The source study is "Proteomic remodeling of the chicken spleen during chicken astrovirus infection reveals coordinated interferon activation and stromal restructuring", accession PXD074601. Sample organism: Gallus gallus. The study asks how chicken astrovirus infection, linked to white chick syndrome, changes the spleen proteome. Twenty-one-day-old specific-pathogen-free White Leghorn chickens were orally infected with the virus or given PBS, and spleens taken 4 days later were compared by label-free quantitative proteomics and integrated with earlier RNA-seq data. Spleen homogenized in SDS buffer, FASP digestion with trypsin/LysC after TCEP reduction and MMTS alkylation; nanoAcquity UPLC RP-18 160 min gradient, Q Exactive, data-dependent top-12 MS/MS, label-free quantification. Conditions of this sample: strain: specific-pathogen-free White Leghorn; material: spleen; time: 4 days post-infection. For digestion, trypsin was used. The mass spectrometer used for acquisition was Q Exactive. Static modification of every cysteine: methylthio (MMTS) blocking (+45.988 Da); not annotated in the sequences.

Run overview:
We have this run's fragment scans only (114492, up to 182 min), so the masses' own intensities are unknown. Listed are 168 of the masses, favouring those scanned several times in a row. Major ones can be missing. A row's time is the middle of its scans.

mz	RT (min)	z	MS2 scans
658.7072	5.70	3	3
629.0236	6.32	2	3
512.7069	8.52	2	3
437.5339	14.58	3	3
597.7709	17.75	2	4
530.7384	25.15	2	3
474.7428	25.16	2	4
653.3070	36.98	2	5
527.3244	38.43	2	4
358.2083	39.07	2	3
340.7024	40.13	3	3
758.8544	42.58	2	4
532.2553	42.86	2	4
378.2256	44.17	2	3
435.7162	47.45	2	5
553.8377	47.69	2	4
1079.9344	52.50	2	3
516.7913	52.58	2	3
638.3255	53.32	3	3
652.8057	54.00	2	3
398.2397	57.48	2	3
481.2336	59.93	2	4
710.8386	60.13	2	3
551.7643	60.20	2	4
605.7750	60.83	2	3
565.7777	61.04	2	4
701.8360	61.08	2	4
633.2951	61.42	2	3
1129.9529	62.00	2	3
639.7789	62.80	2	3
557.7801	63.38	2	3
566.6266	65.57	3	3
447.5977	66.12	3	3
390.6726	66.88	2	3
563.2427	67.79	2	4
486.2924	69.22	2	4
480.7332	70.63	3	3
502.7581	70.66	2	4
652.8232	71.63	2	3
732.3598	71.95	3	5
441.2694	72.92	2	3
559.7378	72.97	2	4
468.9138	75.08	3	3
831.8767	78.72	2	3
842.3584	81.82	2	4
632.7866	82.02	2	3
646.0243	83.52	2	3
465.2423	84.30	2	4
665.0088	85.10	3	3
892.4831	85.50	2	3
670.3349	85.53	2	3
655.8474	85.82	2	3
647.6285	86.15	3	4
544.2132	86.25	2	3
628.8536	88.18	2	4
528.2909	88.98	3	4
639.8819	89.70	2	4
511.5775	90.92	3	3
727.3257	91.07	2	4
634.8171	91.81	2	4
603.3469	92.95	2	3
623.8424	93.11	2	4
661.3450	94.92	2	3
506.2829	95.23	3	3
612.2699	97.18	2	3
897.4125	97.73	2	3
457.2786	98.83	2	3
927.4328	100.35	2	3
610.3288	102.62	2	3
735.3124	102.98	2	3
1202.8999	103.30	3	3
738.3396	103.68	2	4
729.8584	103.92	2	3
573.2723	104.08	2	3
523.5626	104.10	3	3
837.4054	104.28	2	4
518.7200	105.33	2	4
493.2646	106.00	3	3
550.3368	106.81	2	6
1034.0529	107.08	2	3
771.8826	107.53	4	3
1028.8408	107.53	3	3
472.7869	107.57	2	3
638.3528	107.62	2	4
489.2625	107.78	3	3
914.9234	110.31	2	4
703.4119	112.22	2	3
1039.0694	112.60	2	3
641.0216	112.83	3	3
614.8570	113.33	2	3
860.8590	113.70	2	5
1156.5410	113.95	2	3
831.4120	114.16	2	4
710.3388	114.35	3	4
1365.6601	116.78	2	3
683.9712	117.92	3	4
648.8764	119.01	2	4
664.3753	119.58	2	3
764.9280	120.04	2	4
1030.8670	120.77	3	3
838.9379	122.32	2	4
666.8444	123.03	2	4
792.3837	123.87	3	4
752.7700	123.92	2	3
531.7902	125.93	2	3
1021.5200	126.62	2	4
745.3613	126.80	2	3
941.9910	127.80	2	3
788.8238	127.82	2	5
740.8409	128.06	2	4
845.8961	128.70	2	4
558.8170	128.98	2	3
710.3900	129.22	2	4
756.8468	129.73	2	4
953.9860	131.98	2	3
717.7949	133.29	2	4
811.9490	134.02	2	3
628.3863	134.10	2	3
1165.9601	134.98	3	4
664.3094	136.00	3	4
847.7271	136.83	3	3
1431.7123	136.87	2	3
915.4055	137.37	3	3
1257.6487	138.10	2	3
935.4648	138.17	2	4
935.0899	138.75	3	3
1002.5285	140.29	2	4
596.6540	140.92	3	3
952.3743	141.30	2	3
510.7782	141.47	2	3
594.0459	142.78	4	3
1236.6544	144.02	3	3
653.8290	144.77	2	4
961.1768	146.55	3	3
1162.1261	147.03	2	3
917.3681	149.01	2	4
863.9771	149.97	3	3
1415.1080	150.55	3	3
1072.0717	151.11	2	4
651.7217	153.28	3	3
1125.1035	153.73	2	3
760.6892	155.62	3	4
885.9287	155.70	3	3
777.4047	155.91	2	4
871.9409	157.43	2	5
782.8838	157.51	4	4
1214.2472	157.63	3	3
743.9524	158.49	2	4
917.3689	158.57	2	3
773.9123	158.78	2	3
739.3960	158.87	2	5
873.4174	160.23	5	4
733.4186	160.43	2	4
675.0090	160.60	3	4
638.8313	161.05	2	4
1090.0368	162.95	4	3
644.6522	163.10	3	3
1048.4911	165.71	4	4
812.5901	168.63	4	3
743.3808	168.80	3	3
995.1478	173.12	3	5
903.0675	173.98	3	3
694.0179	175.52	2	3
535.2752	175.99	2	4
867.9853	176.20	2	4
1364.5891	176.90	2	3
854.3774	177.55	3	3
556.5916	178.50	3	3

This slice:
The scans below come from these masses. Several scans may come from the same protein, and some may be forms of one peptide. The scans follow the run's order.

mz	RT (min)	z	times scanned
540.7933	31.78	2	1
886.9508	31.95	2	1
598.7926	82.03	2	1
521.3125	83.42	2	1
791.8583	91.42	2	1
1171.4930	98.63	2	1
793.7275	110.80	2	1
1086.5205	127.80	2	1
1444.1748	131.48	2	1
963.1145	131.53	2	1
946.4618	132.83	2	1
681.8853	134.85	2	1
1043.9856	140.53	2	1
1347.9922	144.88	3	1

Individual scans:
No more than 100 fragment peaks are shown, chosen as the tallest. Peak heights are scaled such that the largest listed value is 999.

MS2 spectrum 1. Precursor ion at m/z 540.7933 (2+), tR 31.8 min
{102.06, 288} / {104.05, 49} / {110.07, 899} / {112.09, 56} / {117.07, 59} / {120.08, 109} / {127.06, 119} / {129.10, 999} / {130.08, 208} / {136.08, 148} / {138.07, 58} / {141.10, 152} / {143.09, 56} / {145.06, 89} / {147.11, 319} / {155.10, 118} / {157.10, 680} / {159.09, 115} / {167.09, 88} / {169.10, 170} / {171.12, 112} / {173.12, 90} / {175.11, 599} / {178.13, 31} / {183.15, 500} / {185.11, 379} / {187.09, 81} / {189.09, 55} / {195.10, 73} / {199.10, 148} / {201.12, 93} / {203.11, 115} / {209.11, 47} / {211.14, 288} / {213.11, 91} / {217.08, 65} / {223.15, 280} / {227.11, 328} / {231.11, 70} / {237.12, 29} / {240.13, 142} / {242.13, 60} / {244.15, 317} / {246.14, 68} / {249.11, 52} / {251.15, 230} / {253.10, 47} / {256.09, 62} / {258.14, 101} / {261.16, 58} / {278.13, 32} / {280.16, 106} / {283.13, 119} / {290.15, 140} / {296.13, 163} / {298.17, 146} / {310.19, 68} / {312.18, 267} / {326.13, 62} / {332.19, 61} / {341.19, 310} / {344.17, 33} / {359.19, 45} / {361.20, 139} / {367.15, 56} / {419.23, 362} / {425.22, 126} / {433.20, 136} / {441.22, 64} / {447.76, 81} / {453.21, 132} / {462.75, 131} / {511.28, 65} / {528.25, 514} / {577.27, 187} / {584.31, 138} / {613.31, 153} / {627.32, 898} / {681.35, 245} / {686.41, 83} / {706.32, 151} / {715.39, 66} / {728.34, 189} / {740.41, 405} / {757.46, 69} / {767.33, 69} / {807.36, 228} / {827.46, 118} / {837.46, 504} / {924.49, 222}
Interpretation: GVSPIVSEHR
How sure: very strong, 99%
Peak annotations: y2 (312.18), y3 (441.22), y4 (528.25), y5 (627.32), y6 (740.41), y7 (837.46), y7++ (419.23), y8 (924.49), y8++ (462.75), b2 (157.10), b4 (341.19), a2 (129.10), int. SPI (298.17), int. VSEH (453.21), imm. E (102.06), imm. H (110.07), imm. R-NH3 (112.09)

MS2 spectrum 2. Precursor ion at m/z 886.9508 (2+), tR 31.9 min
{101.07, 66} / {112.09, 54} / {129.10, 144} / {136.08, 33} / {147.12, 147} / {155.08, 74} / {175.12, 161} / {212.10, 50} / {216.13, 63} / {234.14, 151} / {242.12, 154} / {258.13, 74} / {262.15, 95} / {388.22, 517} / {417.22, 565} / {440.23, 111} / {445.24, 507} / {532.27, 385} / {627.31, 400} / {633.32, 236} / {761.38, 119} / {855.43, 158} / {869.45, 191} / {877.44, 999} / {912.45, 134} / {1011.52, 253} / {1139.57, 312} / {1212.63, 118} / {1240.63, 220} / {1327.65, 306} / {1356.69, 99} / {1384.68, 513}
Interpretation: RGPEVTSQGVQTSGPGSK at M+1
How sure: very strong, 99%
Peak annotations: y2 (234.14), y4 (388.22), y5 (445.24), y6 (532.27), y7 (633.32), y8 (761.38), b4 (440.23), b8 (855.43), b9 (912.45), b10 (1011.52), b11 (1139.57), b12 (1240.63), b13 (1327.65), b14 (1384.68), y1-H2O (129.10), y2-H2O (216.13), a12 (1212.63), a14 (1356.69), parent-H2O++ (877.44), int. GP (155.08), int. GPG (212.10), imm. Q (101.07), imm. R-NH3 (112.09)

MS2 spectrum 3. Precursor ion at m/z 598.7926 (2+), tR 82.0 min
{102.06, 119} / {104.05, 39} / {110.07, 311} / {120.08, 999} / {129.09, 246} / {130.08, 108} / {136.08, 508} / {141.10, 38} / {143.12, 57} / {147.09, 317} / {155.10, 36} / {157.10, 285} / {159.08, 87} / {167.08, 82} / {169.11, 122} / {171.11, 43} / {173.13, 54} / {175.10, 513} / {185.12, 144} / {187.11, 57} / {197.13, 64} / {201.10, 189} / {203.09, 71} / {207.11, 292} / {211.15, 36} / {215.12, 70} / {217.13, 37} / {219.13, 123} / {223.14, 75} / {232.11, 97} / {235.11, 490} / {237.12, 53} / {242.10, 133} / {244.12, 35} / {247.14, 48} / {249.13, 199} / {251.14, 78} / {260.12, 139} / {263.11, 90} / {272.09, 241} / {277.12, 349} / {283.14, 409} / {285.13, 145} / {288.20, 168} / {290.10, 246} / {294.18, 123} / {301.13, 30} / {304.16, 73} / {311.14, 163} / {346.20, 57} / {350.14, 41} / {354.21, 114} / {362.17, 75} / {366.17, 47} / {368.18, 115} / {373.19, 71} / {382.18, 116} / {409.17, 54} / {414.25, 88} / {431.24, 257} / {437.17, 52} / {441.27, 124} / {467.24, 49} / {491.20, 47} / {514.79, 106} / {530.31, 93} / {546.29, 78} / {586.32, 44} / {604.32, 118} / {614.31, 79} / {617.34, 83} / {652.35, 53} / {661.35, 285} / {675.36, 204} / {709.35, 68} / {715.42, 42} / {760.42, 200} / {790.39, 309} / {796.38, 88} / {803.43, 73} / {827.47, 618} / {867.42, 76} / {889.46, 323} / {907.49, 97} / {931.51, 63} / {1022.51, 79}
Interpretation: SSDFVMVHFK
How sure: very strong, 99%
Peak annotations: y2 (294.18), y3 (431.24), y4 (530.31), y5 (661.35), y6 (760.42), y7 (907.49), y8 (1022.51), b3 (290.10), b4 (437.17), a4 (409.17), int. SDF (350.14), int. DFV (362.17), int. MVH (368.18), int. VMVH (467.24), imm. M (104.05), imm. H (110.07), imm. F (120.08)

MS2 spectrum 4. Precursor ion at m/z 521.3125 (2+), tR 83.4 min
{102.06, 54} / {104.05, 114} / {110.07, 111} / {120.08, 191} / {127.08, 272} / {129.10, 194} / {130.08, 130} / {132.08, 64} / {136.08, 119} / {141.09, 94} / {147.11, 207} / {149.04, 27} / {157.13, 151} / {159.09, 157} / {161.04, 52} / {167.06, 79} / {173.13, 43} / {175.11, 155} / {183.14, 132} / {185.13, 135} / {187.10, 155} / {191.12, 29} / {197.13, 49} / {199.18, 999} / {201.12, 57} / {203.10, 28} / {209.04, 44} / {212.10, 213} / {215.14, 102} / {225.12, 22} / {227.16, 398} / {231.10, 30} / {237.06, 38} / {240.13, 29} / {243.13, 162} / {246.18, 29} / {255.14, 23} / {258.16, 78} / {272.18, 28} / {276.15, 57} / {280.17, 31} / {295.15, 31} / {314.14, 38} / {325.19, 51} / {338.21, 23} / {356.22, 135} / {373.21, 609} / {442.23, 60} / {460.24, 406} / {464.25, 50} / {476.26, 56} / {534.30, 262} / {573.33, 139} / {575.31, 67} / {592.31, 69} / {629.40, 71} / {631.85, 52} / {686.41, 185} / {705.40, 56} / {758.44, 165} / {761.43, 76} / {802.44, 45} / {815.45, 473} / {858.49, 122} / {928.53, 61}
Interpretation: LIELISPEK
How sure: very strong, 99%
Peak annotations: y1 (147.11), y2 (276.15), y3 (373.21), y4 (460.24), y5 (573.33), y6 (686.41), y7 (815.45), b3 (356.22), y1-H2O (129.10), y4-H2O (442.23), b3-H2O (338.21), a2 (199.18), int. IE-CO (215.14), int. IE-H2O (225.12), int. IE (243.13), int. SPE (314.14), imm. E (102.06)

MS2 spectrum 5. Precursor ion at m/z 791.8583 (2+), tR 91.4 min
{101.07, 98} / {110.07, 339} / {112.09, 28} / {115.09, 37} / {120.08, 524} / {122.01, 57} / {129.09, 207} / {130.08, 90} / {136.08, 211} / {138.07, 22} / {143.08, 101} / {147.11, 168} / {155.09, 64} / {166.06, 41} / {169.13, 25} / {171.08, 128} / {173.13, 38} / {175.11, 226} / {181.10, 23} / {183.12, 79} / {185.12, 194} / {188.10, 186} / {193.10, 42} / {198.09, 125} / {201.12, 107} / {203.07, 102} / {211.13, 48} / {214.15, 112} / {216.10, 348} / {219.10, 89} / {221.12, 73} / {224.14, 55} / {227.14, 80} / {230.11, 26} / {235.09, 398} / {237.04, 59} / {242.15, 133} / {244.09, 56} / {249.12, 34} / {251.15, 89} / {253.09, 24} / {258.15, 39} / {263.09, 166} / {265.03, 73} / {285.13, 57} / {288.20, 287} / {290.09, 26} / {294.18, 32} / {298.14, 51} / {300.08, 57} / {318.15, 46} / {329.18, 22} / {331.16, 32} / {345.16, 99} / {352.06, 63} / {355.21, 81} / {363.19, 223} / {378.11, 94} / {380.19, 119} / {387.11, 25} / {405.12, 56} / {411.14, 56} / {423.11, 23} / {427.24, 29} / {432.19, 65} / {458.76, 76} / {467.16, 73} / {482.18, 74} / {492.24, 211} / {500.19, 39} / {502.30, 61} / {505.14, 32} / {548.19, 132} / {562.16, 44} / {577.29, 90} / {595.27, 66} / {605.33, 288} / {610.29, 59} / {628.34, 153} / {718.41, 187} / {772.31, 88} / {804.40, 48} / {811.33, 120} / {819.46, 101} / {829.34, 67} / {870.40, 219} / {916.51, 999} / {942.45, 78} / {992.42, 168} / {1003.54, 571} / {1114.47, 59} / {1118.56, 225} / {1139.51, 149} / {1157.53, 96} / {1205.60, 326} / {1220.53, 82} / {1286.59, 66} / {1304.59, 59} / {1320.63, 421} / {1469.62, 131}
Interpretation: LCDSDSPTLLETSR
How sure: very strong, 99%
Peak annotations: y4 (492.24), y5 (605.33), y6 (718.41), y7 (819.46), y8 (916.51), y8++ (458.76), y9 (1003.54), y10 (1118.56), y11 (1205.60), y12 (1320.63), y13 (1469.62), b3 (378.11), b11 (1220.53), b5-H2O (562.16), a2 (235.09), int. CDS (352.06), int. DSDS (405.12), imm. R-NH3 (112.09)

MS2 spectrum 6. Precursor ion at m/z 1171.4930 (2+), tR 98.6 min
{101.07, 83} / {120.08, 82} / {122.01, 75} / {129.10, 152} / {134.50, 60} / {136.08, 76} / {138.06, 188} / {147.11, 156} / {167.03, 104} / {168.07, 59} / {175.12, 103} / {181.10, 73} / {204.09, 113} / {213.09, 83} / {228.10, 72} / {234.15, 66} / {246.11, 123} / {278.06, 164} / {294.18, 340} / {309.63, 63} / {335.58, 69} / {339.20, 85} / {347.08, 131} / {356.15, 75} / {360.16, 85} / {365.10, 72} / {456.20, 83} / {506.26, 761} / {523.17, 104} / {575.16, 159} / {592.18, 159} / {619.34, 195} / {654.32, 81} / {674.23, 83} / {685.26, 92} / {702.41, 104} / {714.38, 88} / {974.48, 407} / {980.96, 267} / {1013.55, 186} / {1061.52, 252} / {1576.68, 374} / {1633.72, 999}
Interpretation: SGTCQSVGPSTDDSPEELPDFK
How sure: strong, 90%
Peak annotations: y1 (147.11), y2 (294.18), y4 (506.26), y5 (619.34), y8 (974.48), y9 (1061.52), y14 (1576.68), y15 (1633.72), b3 (246.11), b5 (523.17), y1-H2O (129.10), b3-H2O (228.10), b6-H2O (592.18), int. PD (213.09), int. CQ (278.06), int. CQS-H2O (347.08), int. PEE (356.15), int. PDF (360.16), int. CQS (365.10), imm. Q (101.07), imm. F (120.08)

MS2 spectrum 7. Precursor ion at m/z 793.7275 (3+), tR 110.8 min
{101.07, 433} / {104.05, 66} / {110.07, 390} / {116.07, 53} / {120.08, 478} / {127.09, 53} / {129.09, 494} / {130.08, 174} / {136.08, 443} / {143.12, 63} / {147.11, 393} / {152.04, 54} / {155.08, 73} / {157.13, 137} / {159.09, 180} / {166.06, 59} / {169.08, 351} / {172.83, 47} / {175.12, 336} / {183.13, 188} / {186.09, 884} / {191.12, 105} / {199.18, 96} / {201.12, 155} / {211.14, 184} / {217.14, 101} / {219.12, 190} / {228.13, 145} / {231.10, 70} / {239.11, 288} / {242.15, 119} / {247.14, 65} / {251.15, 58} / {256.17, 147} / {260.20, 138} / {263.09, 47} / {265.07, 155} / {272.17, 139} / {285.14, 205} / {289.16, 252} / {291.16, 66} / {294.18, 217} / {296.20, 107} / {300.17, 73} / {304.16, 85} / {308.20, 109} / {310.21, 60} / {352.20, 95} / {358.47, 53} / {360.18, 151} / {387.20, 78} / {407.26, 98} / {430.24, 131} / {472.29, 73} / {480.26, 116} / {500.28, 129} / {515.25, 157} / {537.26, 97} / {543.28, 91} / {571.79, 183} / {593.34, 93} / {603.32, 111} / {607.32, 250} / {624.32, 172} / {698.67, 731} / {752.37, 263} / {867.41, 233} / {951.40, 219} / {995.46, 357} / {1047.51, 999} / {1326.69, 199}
Interpretation: GQVPPLVTTDCLIQDQGHASPR at M+1
How sure: strong, 90%
Peak annotations: y1 (175.12), y2 (272.17), y4 (430.24), y6 (624.32), y7 (752.37), y8 (867.41), y9 (995.46), y19++ (1047.51), y19+++ (698.67), b2 (186.09), int. VPP (294.18), int. PPL (308.20), int. PLV (310.21), int. VPPL (407.26), imm. Q (101.07), imm. H (110.07)

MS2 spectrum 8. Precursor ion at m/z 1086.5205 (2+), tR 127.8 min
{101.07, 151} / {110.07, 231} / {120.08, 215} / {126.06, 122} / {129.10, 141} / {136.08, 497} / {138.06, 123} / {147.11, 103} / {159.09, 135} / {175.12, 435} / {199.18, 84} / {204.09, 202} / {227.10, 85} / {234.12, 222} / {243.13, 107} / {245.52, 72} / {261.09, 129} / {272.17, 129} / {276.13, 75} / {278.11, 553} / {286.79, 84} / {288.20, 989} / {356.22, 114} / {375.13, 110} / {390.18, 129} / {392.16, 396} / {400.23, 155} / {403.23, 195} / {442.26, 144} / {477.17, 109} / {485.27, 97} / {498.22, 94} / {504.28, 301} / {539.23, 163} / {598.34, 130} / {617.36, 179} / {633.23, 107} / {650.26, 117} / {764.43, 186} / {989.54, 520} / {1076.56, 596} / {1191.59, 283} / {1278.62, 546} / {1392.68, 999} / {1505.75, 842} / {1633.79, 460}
Interpretation: YNNFQLNSDSPQFLTDLR
How sure: very strong, 99%
Peak annotations: y1 (175.12), y2 (288.20), y3 (403.23), y4 (504.28), y5 (617.36), y6 (764.43), y8 (989.54), y9 (1076.56), y10 (1191.59), y11 (1278.62), y12 (1392.68), y13 (1505.75), b2 (278.11), b3 (392.16), b4 (539.23), b2-NH3 (261.09), b3-NH3 (375.13), b5-NH3 (650.26), int. FQ (276.13), int. NFQ (390.18), imm. Q (101.07), imm. F (120.08), imm. Y (136.08)

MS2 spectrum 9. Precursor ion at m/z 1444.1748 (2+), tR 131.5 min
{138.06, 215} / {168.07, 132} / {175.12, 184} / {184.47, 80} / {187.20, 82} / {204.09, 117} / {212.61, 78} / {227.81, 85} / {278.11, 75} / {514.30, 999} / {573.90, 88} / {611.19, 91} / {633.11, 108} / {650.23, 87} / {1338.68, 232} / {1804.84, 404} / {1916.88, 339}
Interpretation: YNEENYGVISTYDSSLSSYTVPLER at M+1
How sure: strong, 90%
Peak annotations: y1 (175.12), y4 (514.30), y12 (1338.68), y16 (1804.84), b2 (278.11), b5 (650.23)

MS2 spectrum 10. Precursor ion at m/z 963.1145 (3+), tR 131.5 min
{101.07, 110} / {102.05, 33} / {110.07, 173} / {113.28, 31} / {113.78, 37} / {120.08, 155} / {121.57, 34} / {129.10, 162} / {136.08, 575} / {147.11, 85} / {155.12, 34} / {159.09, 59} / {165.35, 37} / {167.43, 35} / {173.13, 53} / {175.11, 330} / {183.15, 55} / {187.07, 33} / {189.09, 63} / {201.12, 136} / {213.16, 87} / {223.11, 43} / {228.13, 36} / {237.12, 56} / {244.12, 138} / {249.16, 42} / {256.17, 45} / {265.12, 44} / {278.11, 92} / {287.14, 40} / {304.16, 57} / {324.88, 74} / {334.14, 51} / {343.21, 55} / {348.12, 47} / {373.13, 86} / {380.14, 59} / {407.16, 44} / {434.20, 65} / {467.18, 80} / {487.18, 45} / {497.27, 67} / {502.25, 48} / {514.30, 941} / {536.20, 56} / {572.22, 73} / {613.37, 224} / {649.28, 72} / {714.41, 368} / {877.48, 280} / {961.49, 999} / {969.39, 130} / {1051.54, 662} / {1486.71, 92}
Interpretation: YNEENYGVISTYDSSLSSYTVPLER at M+1
How sure: strong, 90%
Peak annotations: y2 (304.16), y4 (514.30), y5 (613.37), y6 (714.41), y7 (877.48), y9 (1051.54), b2 (278.11), b3 (407.16), b4 (536.20), b8 (969.39), y2-NH3 (287.14), y4-NH3 (497.27), int. IS-CO (173.13), int. ST (189.09), int. IS (201.12), int. VI (213.16), int. TY-CO (237.12), int. TY (265.12), int. NEE (373.13), int. TYD (380.14), int. NYGV (434.20), int. STYD (467.18), int. NEEN (487.18), imm. Y (136.08)

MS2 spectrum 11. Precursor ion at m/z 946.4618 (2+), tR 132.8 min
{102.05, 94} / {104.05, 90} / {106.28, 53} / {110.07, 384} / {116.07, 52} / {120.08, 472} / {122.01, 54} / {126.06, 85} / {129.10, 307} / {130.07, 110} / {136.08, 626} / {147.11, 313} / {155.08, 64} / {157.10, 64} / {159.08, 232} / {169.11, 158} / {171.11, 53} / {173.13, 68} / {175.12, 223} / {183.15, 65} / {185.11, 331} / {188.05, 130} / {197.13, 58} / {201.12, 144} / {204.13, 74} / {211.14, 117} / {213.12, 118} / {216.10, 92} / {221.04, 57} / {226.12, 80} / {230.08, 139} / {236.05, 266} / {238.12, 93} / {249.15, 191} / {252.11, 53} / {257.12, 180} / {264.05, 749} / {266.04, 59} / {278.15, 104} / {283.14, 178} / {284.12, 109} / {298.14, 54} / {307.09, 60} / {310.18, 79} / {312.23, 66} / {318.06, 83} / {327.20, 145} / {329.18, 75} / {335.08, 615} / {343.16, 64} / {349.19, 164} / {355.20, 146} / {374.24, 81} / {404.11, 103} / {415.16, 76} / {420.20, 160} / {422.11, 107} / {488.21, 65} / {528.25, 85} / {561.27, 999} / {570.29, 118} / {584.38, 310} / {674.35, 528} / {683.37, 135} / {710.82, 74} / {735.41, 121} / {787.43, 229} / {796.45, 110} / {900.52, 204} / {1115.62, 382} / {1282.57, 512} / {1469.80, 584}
Interpretation: NCASPSAVSQLILPDAMK at M+1
How sure: very strong, 99%
Peak annotations: y1 (147.11), y2 (278.15), y3 (349.19), y5 (561.27), y6 (674.35), y7 (787.43), y8 (900.52), y10 (1115.62), y14 (1469.80), y14++ (735.41), b2 (264.05), b3 (335.08), b4 (422.11), y1-H2O (129.10), b3-NH3 (318.06), b4-H2O (404.11), a2 (236.05), a3 (307.09), int. AV (171.11), int. LP-CO (183.15), int. LP (211.14), int. SQ (216.10), int. ASPS (343.16), int. PSAV (355.20), int. PDAM (415.16), int. PSAVSQ (570.29), imm. M (104.05)

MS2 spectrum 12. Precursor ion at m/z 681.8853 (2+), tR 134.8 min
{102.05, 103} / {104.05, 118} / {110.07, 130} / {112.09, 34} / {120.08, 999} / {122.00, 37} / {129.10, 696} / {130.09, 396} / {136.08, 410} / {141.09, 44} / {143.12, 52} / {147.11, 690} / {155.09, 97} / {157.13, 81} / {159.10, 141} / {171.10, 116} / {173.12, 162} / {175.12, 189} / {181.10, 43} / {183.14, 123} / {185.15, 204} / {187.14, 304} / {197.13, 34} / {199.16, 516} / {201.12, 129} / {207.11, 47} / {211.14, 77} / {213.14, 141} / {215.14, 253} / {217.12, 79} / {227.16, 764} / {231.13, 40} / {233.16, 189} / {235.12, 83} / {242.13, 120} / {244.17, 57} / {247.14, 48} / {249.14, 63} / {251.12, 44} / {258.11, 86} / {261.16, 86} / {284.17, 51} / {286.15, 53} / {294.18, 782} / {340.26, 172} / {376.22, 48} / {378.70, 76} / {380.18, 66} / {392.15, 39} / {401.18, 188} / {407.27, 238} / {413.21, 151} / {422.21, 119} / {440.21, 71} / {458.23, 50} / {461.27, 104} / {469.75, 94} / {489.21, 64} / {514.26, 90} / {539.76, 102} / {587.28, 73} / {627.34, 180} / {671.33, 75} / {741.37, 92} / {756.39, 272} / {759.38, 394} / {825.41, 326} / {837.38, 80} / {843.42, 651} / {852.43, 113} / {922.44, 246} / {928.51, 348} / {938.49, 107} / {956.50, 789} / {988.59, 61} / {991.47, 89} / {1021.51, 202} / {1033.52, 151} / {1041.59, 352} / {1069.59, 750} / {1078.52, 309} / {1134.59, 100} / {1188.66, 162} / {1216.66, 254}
Interpretation: REDILESILFK
How sure: very strong, 99%
Peak annotations: y1 (147.11), y2 (294.18), y3 (407.27), b2 (286.15), b3 (401.18), b4 (514.26), b5 (627.34), b6 (756.39), b6++ (378.70), b7 (843.42), b7++ (422.21), b8 (956.50), b9 (1069.59), b10 (1216.66), y1-NH3 (130.09), y10-H2O (1188.66), b7-H2O (825.41), b7-H2O++ (413.21), b8-H2O (938.49), b8-H2O++ (469.75), a8 (928.51), a9 (1041.59), int. LF (261.16), int. SILF (461.27), imm. R-NH3 (112.09), imm. F (120.08)

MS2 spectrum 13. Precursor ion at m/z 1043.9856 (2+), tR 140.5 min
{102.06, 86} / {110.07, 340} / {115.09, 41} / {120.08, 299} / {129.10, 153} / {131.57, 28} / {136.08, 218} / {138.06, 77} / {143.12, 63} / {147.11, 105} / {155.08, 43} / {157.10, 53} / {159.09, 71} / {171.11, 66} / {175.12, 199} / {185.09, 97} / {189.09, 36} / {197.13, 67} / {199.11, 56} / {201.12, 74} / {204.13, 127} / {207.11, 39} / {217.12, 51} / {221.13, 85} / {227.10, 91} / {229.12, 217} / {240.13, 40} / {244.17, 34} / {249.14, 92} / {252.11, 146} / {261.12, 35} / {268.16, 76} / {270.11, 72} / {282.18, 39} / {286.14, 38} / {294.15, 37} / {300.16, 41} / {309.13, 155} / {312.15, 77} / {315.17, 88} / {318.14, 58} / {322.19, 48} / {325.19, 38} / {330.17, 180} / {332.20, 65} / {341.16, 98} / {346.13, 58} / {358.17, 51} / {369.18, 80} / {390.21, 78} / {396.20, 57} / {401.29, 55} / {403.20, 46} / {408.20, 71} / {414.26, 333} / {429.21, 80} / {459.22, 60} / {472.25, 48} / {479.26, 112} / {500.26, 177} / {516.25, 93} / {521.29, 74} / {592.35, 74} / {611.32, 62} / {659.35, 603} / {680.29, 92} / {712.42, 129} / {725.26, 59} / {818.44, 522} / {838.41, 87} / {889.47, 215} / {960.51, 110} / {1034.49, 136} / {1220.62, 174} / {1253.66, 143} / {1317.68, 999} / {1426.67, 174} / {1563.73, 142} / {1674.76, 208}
Interpretation: LDTFCGSPPYAAPELFQGK
How sure: very strong, 99%
Peak annotations: y1 (147.11), y2 (204.13), y3 (332.20), y4 (479.26), y5 (592.35), y7 (818.44), y8 (889.47), y9 (960.51), y11 (1220.62), y12 (1317.68), y12++ (659.35), b2 (229.12), b3 (330.17), y1-H2O (129.10), y3-NH3 (315.17), y9-NH3++ (472.25), b3-H2O (312.15), b4-H2O (459.22), a2 (201.12), int. SP-CO (157.10), int. SP (185.09), int. PE-CO (199.11), int. PE (227.10), int. AAP (240.13), int. PY (261.12), int. PPY (358.17), int. AAPE (369.18), int. PYAA (403.20), imm. E (102.06), imm. F (120.08), imm. Y (136.08)

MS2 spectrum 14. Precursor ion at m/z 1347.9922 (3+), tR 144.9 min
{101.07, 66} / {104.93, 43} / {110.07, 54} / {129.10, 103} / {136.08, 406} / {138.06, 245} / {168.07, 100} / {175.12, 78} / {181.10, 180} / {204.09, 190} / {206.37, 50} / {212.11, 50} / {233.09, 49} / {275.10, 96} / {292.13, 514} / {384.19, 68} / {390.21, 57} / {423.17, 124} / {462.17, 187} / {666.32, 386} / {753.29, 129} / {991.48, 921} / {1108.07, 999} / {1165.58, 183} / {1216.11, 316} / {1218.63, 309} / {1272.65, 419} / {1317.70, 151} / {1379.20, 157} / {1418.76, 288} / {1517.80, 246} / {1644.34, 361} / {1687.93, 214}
Interpretation: YQMTGGDPTGQFTILTDPNSNDGLVTVVKPIDFETNR at M+1
How sure: strong, 90%
Peak annotations: y1 (175.12), y3 (390.21), y5 (666.32), y8 (991.48), y10 (1218.63), y11 (1317.70), y12 (1418.76), y15 (1687.93), y20++ (1108.07), y21++ (1165.58), y22++ (1216.11), y23++ (1272.65), b2 (292.13), b3 (423.17), b7 (753.29), b2-NH3 (275.10), int. PN (212.11), int. MT (233.09), int. PTGQ (384.19), imm. Q (101.07), imm. Y (136.08)

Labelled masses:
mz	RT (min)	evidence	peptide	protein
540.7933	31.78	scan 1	GVSPIVSEHR	ATXN2
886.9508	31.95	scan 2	RGPEVTSQGVQTSGPGSK at M+1	ATXN2
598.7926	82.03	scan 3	SSDFVMVHFK	ATXN2
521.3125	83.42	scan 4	LIELISPEK	SAAL1
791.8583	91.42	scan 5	LCDSDSPTLLETSR	SAAL1
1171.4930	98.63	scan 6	SGTCQSVGPSTDDSPEELPDFK	SAAL1
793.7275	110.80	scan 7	GQVPPLVTTDCLIQDQGHASPR at M+1	SEC24D
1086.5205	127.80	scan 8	YNNFQLNSDSPQFLTDLR	SEC24D
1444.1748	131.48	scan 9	YNEENYGVISTYDSSLSSYTVPLER at M+1	ATXN2
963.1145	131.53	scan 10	YNEENYGVISTYDSSLSSYTVPLER at M+1	ATXN2
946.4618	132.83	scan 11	NCASPSAVSQLILPDAMK at M+1	SEC24D
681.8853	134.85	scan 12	REDILESILFK	ATXN2
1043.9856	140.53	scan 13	LDTFCGSPPYAAPELFQGK	MARK3
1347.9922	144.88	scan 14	YQMTGGDPTGQFTILTDPNSNDGLVTVVKPIDFETNR at M+1	CDH2

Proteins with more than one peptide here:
- Scans 1, 2, 3, 9, 10 and 12: 5 peptides of Ataxin 2 (ATXN2, A0A8V1A9A2). These scans cover residues 127-147, 210-234, 544-553 and 639-656 of its 1058 residues.
- Scans 4, 5 and 6: 3 peptides of Serum amyloid A like 1 (SAAL1, A0A8V1A1K4). These scans cover residues 36-44, 138-151 and 217-238 of its 468 residues.
- Scans 7, 8 and 11: 3 peptides of SEC24 homolog D, COPII coat complex component (SEC24D, A0A8V0XSA6). These scans cover residues 295-316, 667-684 and 829-846 of its 1038 residues.